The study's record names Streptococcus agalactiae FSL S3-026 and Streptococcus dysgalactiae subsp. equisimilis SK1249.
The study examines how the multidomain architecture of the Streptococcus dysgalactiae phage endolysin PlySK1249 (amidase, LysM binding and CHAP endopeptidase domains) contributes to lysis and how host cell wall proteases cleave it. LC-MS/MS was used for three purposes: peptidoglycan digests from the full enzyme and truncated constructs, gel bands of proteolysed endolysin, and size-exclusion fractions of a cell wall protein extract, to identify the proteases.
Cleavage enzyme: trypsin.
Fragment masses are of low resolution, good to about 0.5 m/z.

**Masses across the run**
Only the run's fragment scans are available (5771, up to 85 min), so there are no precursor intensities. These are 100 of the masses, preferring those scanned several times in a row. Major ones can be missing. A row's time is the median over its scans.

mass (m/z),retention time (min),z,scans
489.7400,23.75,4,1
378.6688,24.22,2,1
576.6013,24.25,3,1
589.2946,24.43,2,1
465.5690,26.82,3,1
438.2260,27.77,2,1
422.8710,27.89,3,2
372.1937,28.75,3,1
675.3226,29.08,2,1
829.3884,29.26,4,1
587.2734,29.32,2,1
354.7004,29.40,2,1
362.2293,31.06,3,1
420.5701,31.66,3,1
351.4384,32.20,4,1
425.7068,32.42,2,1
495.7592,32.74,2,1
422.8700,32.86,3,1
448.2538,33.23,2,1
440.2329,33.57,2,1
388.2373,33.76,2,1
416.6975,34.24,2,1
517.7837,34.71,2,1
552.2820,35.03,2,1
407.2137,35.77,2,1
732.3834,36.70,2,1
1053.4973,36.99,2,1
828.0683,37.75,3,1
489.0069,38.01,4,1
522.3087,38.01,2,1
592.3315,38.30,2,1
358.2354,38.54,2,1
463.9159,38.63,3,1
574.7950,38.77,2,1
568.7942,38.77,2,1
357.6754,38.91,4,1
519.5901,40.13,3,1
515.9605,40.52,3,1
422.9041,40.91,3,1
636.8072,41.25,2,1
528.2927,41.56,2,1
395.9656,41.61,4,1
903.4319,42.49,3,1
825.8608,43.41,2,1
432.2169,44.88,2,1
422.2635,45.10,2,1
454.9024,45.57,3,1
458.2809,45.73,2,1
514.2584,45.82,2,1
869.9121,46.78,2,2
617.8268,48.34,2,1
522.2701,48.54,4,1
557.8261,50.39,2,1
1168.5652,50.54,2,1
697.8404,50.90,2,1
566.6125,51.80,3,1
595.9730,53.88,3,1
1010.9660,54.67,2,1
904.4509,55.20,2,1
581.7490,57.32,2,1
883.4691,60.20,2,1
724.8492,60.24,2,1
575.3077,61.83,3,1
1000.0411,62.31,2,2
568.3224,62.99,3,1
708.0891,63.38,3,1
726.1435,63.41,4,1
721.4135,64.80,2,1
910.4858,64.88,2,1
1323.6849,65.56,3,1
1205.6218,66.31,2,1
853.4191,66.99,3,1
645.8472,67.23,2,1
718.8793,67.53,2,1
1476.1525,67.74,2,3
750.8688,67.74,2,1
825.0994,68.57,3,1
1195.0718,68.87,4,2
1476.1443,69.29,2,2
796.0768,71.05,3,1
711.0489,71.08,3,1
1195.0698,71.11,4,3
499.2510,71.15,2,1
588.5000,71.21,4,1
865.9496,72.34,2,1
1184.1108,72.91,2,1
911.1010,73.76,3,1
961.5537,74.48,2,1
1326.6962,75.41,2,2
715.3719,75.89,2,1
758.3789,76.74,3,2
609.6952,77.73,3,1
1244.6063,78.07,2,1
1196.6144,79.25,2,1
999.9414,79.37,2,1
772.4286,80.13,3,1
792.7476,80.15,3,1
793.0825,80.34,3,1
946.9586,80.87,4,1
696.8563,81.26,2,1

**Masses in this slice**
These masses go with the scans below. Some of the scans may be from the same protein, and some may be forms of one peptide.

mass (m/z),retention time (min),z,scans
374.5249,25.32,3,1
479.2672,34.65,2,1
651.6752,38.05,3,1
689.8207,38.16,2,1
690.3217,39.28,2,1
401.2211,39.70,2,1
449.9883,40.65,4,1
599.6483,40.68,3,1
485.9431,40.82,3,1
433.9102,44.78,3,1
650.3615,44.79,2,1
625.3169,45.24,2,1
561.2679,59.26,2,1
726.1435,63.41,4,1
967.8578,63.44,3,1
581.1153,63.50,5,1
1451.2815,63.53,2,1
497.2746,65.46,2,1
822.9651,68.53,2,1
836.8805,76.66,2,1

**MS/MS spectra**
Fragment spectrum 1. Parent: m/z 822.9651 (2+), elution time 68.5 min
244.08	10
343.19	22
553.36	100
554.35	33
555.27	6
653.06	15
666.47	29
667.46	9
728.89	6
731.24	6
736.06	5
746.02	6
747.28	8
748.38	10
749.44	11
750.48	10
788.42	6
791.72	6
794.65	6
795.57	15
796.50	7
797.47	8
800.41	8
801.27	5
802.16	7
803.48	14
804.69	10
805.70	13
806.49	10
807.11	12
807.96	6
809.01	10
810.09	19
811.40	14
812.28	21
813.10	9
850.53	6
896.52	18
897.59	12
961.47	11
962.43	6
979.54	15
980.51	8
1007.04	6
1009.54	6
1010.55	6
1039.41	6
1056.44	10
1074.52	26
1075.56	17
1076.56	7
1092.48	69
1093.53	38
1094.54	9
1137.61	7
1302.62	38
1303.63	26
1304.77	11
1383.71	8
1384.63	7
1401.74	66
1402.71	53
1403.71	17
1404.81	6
Explained peaks:
* 244.08 = y2
* 343.19 = y3
* 553.36 = y5
* 666.47 = y6
* 795.57 = y7
* 896.52 = y8
* 1009.54 = y9
* 1137.61 = y10
* 728.89 = y13++
* 749.44 = b7
* 850.53 = b8
* 979.54 = b9
* 1092.48 = b10
* 1302.62 = b12
* 1401.74 = b13
* 731.24 = b7-H2O
* 961.47 = b9-H2O
* 1074.52 = b10-H2O
* 1383.71 = b13-H2O
* 554.35 = y5 13C
* 667.46 = y6 13C
* 796.50 = y7 13C
* 897.59 = y8 13C
* 980.51 = b9 13C
* 1075.56 = b10-H2O 13C
* 1093.53 = b10 13C
* 1303.63 = b12 13C
* 1402.71 = b13 13C
Possible peptides:
1) STFTAQLTEIPIVPK (0.99)

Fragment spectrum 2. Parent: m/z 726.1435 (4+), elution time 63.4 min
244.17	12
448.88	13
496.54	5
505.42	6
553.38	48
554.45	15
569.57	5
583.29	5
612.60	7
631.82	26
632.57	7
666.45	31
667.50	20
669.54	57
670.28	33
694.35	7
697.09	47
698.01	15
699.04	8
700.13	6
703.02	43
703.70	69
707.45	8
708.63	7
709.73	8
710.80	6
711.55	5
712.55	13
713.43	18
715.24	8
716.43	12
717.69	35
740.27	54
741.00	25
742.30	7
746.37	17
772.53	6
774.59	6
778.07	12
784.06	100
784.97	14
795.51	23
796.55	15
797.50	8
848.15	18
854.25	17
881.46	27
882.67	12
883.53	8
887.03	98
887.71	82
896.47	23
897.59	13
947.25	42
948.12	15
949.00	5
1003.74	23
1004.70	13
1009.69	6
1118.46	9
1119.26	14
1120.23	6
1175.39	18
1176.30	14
Compared with scan 1, the neutral mass is about 1256.63 Da heavier. The peaks in common include that scan's y2, y5, y6, y7, y8 and y9.
Explained peaks:
* 244.17 = y2
* 553.38 = y5
* 666.45 = y6
* 795.51 = y7
* 896.47 = y8
* 448.88 = y8++
* 1009.69 = y9
* 505.42 = y9++
* 947.25 = b17++
* 631.82 = b17+++
* 1003.74 = b18++
* 669.54 = b18+++
* 703.02 = b19+++
* 1118.46 = b20++
* 746.37 = b20+++
* 1175.39 = b21++
* 784.06 = b21+++
* 887.03 = b24+++
* 854.25 = y23+++ or b23+++
* 554.45 = y5 13C
* 796.55 = y7 13C
* 897.59 = y8 13C
Possible peptides:
1) NQVNIHLTEAHSTFTAQLTEIPIVPK (0.90)

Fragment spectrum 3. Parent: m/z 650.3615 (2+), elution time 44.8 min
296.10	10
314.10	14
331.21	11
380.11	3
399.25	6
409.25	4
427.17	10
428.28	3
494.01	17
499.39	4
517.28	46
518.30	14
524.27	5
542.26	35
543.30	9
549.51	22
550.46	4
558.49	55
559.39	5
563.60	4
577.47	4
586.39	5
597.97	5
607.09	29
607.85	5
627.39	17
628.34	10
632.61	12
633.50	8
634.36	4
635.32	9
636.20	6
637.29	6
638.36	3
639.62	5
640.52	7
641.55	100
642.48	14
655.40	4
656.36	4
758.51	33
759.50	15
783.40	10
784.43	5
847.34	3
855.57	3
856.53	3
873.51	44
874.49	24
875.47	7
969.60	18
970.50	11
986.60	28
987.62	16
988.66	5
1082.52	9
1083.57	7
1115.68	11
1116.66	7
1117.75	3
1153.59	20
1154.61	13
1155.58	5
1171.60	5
Explained peaks:
* 331.21 = y3
* 517.28 = y5
* 758.51 = y7
* 873.51 = y8
* 986.60 = y9
* 494.01 = y9++
* 1115.68 = y10
* 558.49 = y10++
* 607.09 = y11++
* 314.10 = b3
* 427.17 = b4
* 542.26 = b5
* 655.40 = b6
* 783.40 = b7
* 1082.52 = b10
* 1153.59 = b11
* 855.57 = y8-H2O
* 549.51 = y10-H2O++
* 296.10 = b3-H2O
* 409.25 = b4-H2O
* 524.27 = b5-H2O
* 399.25 = a4
* 627.39 = y6-H2O or a6
* 969.60 = y9-NH3 or b9
* 641.55 = prec-H2O++
* 428.28 = b4 13C
* 518.30 = y5 13C
* 543.30 = b5 13C
* 759.50 = y7 13C
* 784.43 = b7 13C
* 874.49 = y8 13C
* 987.62 = y9 13C
* 1083.57 = b10 13C
* 1116.66 = y10 13C
* 1154.61 = b11 13C
Possible peptides:
1) SPELDIKGELAK (0.99)

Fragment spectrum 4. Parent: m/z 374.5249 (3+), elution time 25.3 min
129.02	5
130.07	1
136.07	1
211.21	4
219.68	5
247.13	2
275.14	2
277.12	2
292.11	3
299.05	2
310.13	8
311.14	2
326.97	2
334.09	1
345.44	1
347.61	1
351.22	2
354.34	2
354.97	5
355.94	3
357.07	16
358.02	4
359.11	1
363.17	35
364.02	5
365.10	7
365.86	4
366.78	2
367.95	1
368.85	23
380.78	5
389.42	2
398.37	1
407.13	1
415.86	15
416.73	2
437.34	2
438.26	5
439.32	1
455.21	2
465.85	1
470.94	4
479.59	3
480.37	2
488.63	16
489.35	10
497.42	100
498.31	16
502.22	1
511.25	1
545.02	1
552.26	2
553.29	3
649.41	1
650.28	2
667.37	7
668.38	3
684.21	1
Explained peaks:
* 310.13 = y2
* 553.29 = y4
* 667.37 = y5
* 415.86 = y6++
* 497.42 = y7++
* 455.21 = b3
* 368.85 = prec-H2O+++
* 668.38 = y5 13C
Possible peptides:
1) KYYNDKYK (0.99)

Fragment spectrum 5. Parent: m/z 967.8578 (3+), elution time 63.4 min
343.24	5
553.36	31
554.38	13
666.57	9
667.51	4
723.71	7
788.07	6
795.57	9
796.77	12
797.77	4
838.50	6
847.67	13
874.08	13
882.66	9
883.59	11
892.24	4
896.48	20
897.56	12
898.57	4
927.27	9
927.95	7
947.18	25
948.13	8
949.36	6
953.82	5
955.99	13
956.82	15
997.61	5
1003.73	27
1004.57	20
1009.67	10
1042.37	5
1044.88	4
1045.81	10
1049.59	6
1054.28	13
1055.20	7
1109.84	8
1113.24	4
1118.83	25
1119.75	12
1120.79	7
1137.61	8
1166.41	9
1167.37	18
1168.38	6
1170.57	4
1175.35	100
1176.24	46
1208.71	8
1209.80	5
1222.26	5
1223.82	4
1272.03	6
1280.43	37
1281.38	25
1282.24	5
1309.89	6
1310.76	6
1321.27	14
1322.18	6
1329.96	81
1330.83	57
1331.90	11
Same neutral mass as scan 2, at another charge and at about the same time. Shared peaks include that scan's b18++, b20++, b21++, y5, y6, y7, y8 and y9.
Explained peaks:
* 343.24 = y3
* 553.36 = y5
* 666.57 = y6
* 795.57 = y7
* 896.48 = y8
* 1009.67 = y9
* 1137.61 = y10
* 1208.71 = y11
* 1309.89 = y12
* 927.27 = y17++
* 1042.37 = y19++
* 1167.37 = y21++
* 1049.59 = b9
* 723.71 = b13++
* 796.77 = b14++
* 847.67 = b15++
* 947.18 = b17++
* 1003.73 = b18++
* 1054.28 = b19++
* 1118.83 = b20++
* 1175.35 = b21++
* 1280.43 = b23++
* 1329.96 = b24++
* 788.07 = b14-H2O++
* 838.50 = b15-H2O++
* 874.08 = b16-H2O++
* 882.66 = y16-H2O++ or b16++
* 554.38 = y5 13C
* 667.51 = y6 13C
* 897.56 = y8 13C
* 1209.80 = y11 13C
Possible peptides:
1) NQVNIHLTEAHSTFTAQLTEIPIVPK (0.99)

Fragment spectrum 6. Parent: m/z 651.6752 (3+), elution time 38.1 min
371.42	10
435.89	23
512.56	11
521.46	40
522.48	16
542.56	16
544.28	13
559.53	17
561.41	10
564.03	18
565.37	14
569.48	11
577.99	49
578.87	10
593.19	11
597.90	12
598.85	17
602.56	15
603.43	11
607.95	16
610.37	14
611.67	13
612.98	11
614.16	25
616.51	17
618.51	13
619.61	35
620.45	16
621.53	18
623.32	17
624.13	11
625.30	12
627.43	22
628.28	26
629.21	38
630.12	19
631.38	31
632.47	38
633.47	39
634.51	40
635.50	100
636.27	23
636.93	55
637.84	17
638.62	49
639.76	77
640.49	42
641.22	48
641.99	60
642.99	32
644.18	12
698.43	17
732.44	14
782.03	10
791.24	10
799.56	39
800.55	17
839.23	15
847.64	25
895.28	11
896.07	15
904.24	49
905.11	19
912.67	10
Explained peaks:
* 561.41 = y5
* 698.43 = y6
* 799.56 = y7
* 912.67 = y8
* 542.56 = y10++
* 732.44 = y13++
* 627.43 = b5
* 371.42 = b6++
* 435.89 = b7++
* 521.46 = b9++
* 577.99 = b10++
* 628.28 = b11++
* 847.64 = b15++
* 904.24 = b16++
* 800.55 = y7 13C
Possible peptides:
1) RYGIHNEGNITHSTLLK (0.90)

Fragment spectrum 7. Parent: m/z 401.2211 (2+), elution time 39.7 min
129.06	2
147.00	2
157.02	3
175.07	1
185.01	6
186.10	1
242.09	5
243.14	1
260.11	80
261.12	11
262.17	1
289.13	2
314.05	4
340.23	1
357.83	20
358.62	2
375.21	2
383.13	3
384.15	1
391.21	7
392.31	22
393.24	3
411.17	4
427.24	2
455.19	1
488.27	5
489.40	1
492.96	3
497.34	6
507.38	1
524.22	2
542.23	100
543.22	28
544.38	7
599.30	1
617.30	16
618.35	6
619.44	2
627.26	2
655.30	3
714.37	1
Against scan 3, the neutral mass is about 498.28 Da lighter. The peaks in common include scan 3's b3, b4, b5 and b6. Shifted by that mass, divided by the ion's charge: scan 3's y7 to 260.11 (y2 here), y8 to 375.21 (y3 here), y9 to 488.27 (y4 here), y10 to 617.30 (y5 here), y11++ to 357.83 (y6++ here).
Explained peaks:
* 260.11 = y2
* 375.21 = y3
* 488.27 = y4
* 617.30 = y5
* 357.83 = y6++
* 185.01 = b2
* 314.05 = b3
* 427.24 = b4
* 542.23 = b5
* 655.30 = b6
* 129.06 = y1-H2O
* 242.09 = y2-H2O
* 524.22 = b5-H2O
* 157.02 = a2
* 627.26 = a6
* 392.31 = prec-H2O++
* 489.40 = y4 13C
* 543.22 = b5 13C
* 618.35 = y5 13C
Possible peptides:
1) SPELDIK (0.99)

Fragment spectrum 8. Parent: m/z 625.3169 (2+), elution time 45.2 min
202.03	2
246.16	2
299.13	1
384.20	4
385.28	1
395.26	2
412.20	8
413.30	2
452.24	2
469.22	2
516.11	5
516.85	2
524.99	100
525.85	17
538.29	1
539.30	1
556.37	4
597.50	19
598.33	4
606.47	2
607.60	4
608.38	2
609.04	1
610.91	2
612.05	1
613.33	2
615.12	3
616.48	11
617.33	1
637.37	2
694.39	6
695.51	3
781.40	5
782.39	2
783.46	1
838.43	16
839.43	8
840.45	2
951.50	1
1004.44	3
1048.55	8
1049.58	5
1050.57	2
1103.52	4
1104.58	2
Explained peaks:
* 246.16 = y2
* 637.37 = y5
* 694.39 = y6
* 781.40 = y7
* 838.43 = y8
* 1048.55 = y10
* 524.99 = y10++
* 299.13 = b3
* 412.20 = b4
* 469.22 = b5
* 556.37 = b6
* 613.33 = b7
* 1004.44 = b10
* 1103.52 = b11
* 452.24 = b5-NH3
* 538.29 = b6-H2O
* 384.20 = a4
* 616.48 = prec-H2O++
* 413.30 = b4 13C
* 695.51 = y6 13C
* 782.39 = y7 13C
* 839.43 = y8 13C
* 1049.58 = y10 13C
* 1104.58 = b11 13C
Possible peptides:
1) SNPIGSGPYMVK (0.99)

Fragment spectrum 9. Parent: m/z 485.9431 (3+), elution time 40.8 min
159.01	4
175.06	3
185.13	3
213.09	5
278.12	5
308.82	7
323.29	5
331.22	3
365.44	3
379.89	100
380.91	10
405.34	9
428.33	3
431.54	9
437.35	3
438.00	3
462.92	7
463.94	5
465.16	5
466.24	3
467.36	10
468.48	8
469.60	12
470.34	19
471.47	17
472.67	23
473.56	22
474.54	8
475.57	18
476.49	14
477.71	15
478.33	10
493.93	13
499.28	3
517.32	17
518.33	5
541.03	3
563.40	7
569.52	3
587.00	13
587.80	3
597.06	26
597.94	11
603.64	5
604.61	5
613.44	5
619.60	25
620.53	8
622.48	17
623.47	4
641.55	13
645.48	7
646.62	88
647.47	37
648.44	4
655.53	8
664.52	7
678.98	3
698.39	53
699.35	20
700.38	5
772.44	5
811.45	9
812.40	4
Against scan 3, this peptide measures about 156.10 Da heavier. The peaks in common include scan 3's y3, y5 and y9++. Moved by the same mass: that scan's b5 to 698.39 (b6 here), b6 to 811.45 (b7 here).
Explained peaks:
* 331.22 = y3
* 517.32 = y5
* 645.48 = y6
* 379.89 = y7++
* 493.93 = y9++
* 698.39 = b6
* 811.45 = b7
* 563.40 = b10++
* 655.53 = b12++
* 641.55 = y12-H2O++
* 646.62 = b12-H2O++
* 470.34 = b4 or b8++
* 518.33 = y5 13C
* 699.35 = b6 13C
* 812.40 = b7 13C
Possible peptides:
1) RSPELDIKGELAK (0.99)

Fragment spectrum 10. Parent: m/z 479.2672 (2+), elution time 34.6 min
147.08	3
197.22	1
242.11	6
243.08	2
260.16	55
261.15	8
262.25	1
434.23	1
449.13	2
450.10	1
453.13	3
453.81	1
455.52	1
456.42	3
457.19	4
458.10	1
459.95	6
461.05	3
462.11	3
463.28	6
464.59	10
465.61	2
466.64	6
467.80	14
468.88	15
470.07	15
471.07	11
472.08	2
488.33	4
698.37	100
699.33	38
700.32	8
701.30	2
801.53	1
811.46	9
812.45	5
Compared with scan 7, the neutral mass is about 156.09 Da heavier. The peaks in common include scan 7's y2 and y4. Moved by the same mass: scan 7's b5 to 698.37 (b6 here), b6 to 811.46 (b7 here).
Explained peaks:
* 147.08 = y1
* 260.16 = y2
* 488.33 = y4
* 698.37 = b6
* 811.46 = b7
* 242.11 = y2-H2O
* 453.13 = b4-NH3
* 699.33 = b6 13C
* 812.45 = b7 13C
Possible peptides:
1) RSPELDIK (0.90)

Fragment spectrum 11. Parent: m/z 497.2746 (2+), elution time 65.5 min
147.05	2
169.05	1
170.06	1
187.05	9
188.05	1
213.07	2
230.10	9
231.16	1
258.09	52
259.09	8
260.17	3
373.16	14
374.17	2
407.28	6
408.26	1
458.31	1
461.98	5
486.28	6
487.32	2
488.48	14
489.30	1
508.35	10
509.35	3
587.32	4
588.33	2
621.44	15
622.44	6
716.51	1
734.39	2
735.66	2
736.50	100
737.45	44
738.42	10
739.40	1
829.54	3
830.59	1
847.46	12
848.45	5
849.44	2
Explained peaks:
* 407.28 = y3
* 508.35 = y4
* 621.44 = y5
* 736.50 = y6
* 461.98 = y7++
* 258.09 = b2
* 373.16 = b3
* 486.28 = b4
* 587.32 = b5
* 734.39 = b6
* 847.46 = b7
* 829.54 = b7-H2O
* 230.10 = a2
* 488.48 = prec-H2O++
* 374.17 = b3 13C
* 408.26 = y3 13C
* 487.32 = b4 13C
* 509.35 = y4 13C
* 588.33 = b5 13C
* 622.44 = y5 13C
* 737.45 = y6 13C
* 830.59 = b7-H2O 13C
* 848.45 = b7 13C
Possible peptides:
1) AWDLTFIK (0.99)

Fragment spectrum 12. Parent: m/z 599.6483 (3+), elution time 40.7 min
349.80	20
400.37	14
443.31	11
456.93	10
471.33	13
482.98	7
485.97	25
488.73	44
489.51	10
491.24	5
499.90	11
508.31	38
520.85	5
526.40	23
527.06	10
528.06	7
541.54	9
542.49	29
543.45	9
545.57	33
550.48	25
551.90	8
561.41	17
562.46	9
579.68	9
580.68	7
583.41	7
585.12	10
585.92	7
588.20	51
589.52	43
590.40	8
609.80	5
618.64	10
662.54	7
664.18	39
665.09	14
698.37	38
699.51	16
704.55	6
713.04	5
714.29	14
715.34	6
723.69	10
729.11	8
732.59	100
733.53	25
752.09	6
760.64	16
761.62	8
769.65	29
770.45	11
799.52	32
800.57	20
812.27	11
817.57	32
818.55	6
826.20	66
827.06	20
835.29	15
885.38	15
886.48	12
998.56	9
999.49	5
Against scan 6, this peptide measures about 156.08 Da lighter. Shared peaks include that scan's y5, y6, y7, y10++ and y13++. Moved by the same mass, divided by the ion's charge: that scan's b5 to 471.33 (b4 here), b10++ to 499.90 (b9++ here), b11++ to 550.48 (b10++ here), b15++ to 769.65 (b14++ here), b16++ to 826.20 (b15++ here).
Explained peaks:
* 561.41 = y5
* 698.37 = y6
* 349.80 = y6++
* 799.52 = y7
* 400.37 = y7++
* 456.93 = y8++
* 542.49 = y10++
* 664.18 = y12++
* 732.59 = y13++
* 488.73 = y13+++
* 817.57 = y15++
* 545.57 = y15+++
* 471.33 = b4
* 585.12 = b5
* 714.29 = b6
* 885.38 = b8
* 998.56 = b9
* 499.90 = b9++
* 550.48 = b10++
* 662.54 = b12++
* 713.04 = b13++
* 769.65 = b14++
* 826.20 = b15++
* 609.80 = b11-H2O++
* 562.46 = y5 13C
* 699.51 = y6 13C
* 715.34 = b6 13C
* 800.57 = y7 13C
* 999.49 = b9 13C
Possible peptides:
1) YGIHNEGNITHSTLLK (0.99)

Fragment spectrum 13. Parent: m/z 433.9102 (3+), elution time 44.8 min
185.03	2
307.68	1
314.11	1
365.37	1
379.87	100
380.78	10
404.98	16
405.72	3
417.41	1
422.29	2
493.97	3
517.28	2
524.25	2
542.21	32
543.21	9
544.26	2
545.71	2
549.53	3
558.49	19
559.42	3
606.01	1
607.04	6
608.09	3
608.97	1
The same neutral mass as scan 3, in a different charge state and at about the same time. Shared peaks include scan 3's b5, y5, y9++, y10++ and y11++.
Explained peaks:
* 517.28 = y5
* 379.87 = y7++
* 493.97 = y9++
* 558.49 = y10++
* 607.04 = y11++
* 404.98 = y11+++
* 542.21 = b5
* 549.53 = y10-H2O++
* 524.25 = b5-H2O
* 543.21 = b5 13C
Possible peptides:
1) SPELDIKGELAK (0.90)

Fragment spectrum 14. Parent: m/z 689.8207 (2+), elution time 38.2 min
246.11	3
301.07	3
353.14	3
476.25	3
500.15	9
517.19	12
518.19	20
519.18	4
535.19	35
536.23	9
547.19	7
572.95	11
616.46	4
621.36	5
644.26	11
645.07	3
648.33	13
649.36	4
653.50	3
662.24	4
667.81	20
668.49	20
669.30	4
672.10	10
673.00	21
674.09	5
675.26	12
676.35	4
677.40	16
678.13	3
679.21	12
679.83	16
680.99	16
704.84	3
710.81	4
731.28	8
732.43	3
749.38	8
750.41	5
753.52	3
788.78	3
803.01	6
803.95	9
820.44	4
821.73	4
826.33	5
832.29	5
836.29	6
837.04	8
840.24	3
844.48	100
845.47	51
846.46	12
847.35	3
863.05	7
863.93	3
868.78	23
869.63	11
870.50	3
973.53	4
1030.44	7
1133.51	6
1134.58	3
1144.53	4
Explained peaks:
* 246.11 = y2
* 476.25 = y4
* 547.19 = y5
* 648.33 = y6
* 844.48 = y8
* 973.53 = y9
* 1030.44 = y10
* 1144.53 = y11
* 572.95 = y11++
* 616.46 = y12++
* 535.19 = b5
* 731.28 = b7
* 832.29 = b8
* 1133.51 = b11
* 826.33 = y8-H2O
* 517.19 = b5-H2O
* 518.19 = b5-NH3
* 680.99 = prec-H2O++
* 519.18 = b5-NH3 13C
* 536.23 = b5 13C
* 649.36 = y6 13C
* 732.43 = b7 13C
* 845.47 = y8 13C
* 1134.58 = b11 13C
Possible peptides:
1) FSNGEPVTADDVK (0.90)

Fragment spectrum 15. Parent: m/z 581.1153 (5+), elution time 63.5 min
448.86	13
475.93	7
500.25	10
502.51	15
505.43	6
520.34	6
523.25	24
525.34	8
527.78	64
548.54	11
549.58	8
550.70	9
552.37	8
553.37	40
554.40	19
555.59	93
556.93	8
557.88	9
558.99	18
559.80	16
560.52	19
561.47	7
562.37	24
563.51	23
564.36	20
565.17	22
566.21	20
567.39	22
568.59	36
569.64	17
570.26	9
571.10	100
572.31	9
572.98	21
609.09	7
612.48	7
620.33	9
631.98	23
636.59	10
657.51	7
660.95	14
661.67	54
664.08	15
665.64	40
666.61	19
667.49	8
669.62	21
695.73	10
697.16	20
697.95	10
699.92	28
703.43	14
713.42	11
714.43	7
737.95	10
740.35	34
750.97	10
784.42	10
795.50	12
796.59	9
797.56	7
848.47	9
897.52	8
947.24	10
Same neutral mass as scan 2, in a different charge state and at about the same time. Recurring here: scan 2's b17++, y5, y7 and y9++.
Explained peaks:
* 553.37 = y5
* 795.50 = y7
* 505.43 = y9++
* 661.67 = y18+++
* 525.34 = b9++
* 947.24 = b17++
* 552.37 = b5-NH3
* 554.40 = y5 13C
Possible peptides:
1) NQVNIHLTEAHSTFTAQLTEIPIVPK (0.90)

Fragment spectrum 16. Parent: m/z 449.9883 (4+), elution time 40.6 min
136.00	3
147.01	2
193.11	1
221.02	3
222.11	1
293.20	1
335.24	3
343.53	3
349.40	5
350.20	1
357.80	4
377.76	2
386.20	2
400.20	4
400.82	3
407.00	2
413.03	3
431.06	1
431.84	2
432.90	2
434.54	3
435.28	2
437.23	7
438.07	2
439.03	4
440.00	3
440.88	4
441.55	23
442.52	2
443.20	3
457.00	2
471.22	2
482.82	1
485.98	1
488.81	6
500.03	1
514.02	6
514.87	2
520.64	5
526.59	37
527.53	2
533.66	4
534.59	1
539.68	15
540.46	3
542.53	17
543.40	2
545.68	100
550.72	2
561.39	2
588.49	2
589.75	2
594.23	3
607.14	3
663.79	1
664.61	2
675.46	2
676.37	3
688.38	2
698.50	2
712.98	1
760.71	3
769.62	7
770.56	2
The same neutral mass as scan 12, at another charge and at about the same time. The peaks in common include scan 12's b4, y5, y10++ and y15+++.
Explained peaks:
* 147.01 = y1
* 561.39 = y5
* 514.02 = y9++
* 542.53 = y10++
* 526.59 = y14+++
* 545.68 = y15+++
* 221.02 = b2
* 471.22 = b4
* 539.68 = y15-H2O+++ or y15-NH3+++
Possible peptides:
1) YGIHNEGNITHSTLLK (0.99)

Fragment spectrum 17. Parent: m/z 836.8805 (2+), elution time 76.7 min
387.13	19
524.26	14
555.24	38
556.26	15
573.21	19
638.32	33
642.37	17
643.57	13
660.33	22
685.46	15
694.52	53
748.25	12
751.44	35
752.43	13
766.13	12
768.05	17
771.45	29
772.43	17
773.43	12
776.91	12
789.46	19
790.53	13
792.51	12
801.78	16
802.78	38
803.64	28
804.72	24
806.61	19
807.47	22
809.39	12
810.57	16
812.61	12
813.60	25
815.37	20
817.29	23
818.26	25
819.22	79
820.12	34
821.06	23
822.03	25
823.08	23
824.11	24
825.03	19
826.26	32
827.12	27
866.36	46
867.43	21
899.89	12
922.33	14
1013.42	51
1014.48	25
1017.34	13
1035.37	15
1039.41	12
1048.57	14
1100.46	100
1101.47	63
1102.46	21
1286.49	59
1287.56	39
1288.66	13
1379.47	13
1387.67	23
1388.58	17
Explained peaks:
* 524.26 = y4
* 638.32 = y5
* 751.44 = y6
* 866.36 = y7
* 1013.42 = y8
* 1100.46 = y9
* 1286.49 = y10
* 1387.67 = y11
* 694.52 = y11++
* 387.13 = b4
* 573.21 = b5
* 660.33 = b6
* 807.47 = b7
* 922.33 = b8
* 1035.37 = b9
* 1379.47 = b12
* 555.24 = b5-H2O
* 1017.34 = b9-H2O
* 556.26 = b5-H2O 13C
* 752.43 = y6 13C
* 867.43 = y7 13C
* 1014.48 = y8 13C
* 1101.47 = y9 13C
* 1287.56 = y10 13C
* 1388.58 = y11 13C
Possible peptides:
1) DGLTWSFDLNDDFK (0.50)
2) DGITWSFDLNDDFK (0.45)
Leucine and isoleucine cannot be told apart here.

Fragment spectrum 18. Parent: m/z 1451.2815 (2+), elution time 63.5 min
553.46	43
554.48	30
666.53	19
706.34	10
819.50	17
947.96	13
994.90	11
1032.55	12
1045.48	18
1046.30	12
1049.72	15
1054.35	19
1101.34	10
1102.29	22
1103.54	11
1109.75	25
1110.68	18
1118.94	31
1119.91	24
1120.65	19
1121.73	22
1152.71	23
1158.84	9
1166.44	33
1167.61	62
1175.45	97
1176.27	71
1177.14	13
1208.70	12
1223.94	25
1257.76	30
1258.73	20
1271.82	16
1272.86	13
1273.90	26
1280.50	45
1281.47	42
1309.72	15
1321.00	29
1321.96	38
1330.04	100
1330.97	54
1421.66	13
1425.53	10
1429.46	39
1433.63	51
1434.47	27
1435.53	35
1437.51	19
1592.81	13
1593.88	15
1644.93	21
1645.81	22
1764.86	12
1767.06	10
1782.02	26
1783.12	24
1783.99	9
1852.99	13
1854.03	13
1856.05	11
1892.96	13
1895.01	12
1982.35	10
Same neutral mass as scan 5, in a different charge state and at about the same time. The peaks in common include that scan's b19++, b20++, b21++, y5, y6, y11, y12 and y21++.
Explained peaks:
* 553.46 = y5
* 666.53 = y6
* 1208.70 = y11
* 1309.72 = y12
* 1644.93 = y15
* 1782.02 = y16
* 1852.99 = y17
* 1982.35 = y18
* 1167.61 = y21++
* 706.34 = b6
* 819.50 = b7
* 1049.72 = b9
* 1120.65 = b10
* 1257.76 = b11
* 1592.81 = b14
* 1764.86 = b16
* 1892.96 = b17
* 1054.35 = b19++
* 1118.94 = b20++
* 1175.45 = b21++
* 1032.55 = b9-NH3
* 1223.94 = y22++ or b22++
* 1280.50 = b23++ or y23++
* 1330.04 = b24++ or y24++
* 1258.73 = b11 13C
* 1593.88 = b14 13C
* 1645.81 = y15 13C
* 1783.12 = y16 13C
* 1854.03 = y17 13C
Possible peptides:
1) NQVNIHLTEAHSTFTAQLTEIPIVPK (0.99)

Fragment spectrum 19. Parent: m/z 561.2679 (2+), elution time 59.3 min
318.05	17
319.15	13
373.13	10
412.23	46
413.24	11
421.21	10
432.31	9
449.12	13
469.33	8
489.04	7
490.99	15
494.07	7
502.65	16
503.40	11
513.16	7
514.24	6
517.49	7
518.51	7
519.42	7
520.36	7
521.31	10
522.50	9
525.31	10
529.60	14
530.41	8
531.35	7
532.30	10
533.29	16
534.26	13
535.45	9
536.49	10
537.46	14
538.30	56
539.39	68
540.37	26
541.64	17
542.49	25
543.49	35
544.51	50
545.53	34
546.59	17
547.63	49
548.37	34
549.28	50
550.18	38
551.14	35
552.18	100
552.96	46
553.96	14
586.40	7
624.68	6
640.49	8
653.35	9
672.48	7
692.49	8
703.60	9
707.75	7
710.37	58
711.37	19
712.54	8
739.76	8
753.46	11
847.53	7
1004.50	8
Explained peaks:
* 653.35 = y6
* 710.37 = y7
* 469.33 = b5
* 1004.50 = b10
* 538.30 = b6-H2O
* 412.23 = y3 or b4
* 552.18 = prec-H2O++
* 711.37 = y7 13C
Possible peptides:
1) SNPIGSGPYMV (0.30)

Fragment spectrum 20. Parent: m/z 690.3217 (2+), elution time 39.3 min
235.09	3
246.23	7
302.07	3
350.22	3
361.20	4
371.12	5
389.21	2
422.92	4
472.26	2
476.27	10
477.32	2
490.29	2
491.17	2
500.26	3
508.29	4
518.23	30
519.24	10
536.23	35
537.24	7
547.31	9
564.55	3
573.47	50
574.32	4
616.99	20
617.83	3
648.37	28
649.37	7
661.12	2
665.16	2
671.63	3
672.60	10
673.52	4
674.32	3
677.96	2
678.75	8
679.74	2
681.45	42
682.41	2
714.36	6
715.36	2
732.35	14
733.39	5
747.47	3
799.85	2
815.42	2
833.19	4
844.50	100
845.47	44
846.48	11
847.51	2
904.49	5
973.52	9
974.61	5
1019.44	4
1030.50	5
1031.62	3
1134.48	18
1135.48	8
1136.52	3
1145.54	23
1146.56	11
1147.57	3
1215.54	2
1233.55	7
Against scan 14, this peptide measures about 1.00 Da heavier. The peaks in common include scan 14's y2, y4, y5, y6, y8, y9 and y10.
Explained peaks:
* 246.23 = y2
* 361.20 = y3
* 476.27 = y4
* 547.31 = y5
* 648.37 = y6
* 747.47 = y7
* 844.50 = y8
* 422.92 = y8++
* 973.52 = y9
* 1030.50 = y10
* 1145.54 = y11
* 573.47 = y11++
* 616.99 = y12++
* 235.09 = b2
* 350.22 = b3
* 536.23 = b5
* 732.35 = b7
* 904.49 = b9
* 1019.44 = b10
* 1134.48 = b11
* 1233.55 = b12
* 389.21 = b4-H2O
* 518.23 = b5-H2O
* 714.36 = b7-H2O
* 815.42 = b8-H2O
* 508.29 = a5
* 681.45 = prec-H2O++
* 477.32 = y4 13C
* 537.24 = b5 13C
* 649.37 = y6 13C
* 733.39 = b7 13C
* 845.47 = y8 13C
* 974.61 = y9 13C
* 1031.62 = y10 13C
* 1135.48 = b11 13C
* 1146.56 = y11 13C
Possible peptides:
1) FSN[Deamidated]GEPVTADDVK (0.99)

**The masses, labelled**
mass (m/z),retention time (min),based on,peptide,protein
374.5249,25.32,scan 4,KYYNDKYK,dppA
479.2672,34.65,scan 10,RSPELDIK,dppA
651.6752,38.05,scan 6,RYGIHNEGNITHSTLLK,dppA
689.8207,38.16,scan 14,FSNGEPVTADDVK,dppA
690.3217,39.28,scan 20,FSN[Deamidated]GEPVTADDVK,dppA
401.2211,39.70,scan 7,SPELDIK,dppA
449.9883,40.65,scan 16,YGIHNEGNITHSTLLK,dppA
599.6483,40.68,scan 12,YGIHNEGNITHSTLLK,dppA
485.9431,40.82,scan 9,RSPELDIKGELAK,dppA
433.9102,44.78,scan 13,SPELDIKGELAK,dppA
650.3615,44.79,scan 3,SPELDIKGELAK,dppA
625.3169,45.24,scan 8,SNPIGSGPYMVK,dppA
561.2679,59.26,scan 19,SNPIGSGPYMV (only a guess),"dppA, if the peptide is right"
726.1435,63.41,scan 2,NQVNIHLTEAHSTFTAQLTEIPIVPK,dppA
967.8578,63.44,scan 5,NQVNIHLTEAHSTFTAQLTEIPIVPK,dppA
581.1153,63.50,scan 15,NQVNIHLTEAHSTFTAQLTEIPIVPK,dppA
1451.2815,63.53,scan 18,NQVNIHLTEAHSTFTAQLTEIPIVPK,dppA
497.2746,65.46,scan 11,AWDLTFIK,dppA
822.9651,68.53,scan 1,STFTAQLTEIPIVPK,dppA
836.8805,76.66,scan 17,DGLTWSFDLNDDFK (I or L uncertain),dppA

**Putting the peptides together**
- Scans 1, 2, 3, 4, 5, 6, 7, 8, 9, 10, 11, 12, 13, 14, 15, 16, 17, 18 and 20: 13 peptides of Glutathione-binding protein gsiB (dppA, A0A8B4RCD2). These scans cover residues 60-89, 96-122, 134-141 and 149-194 of its 542 residues. Scan 19 may belong here too.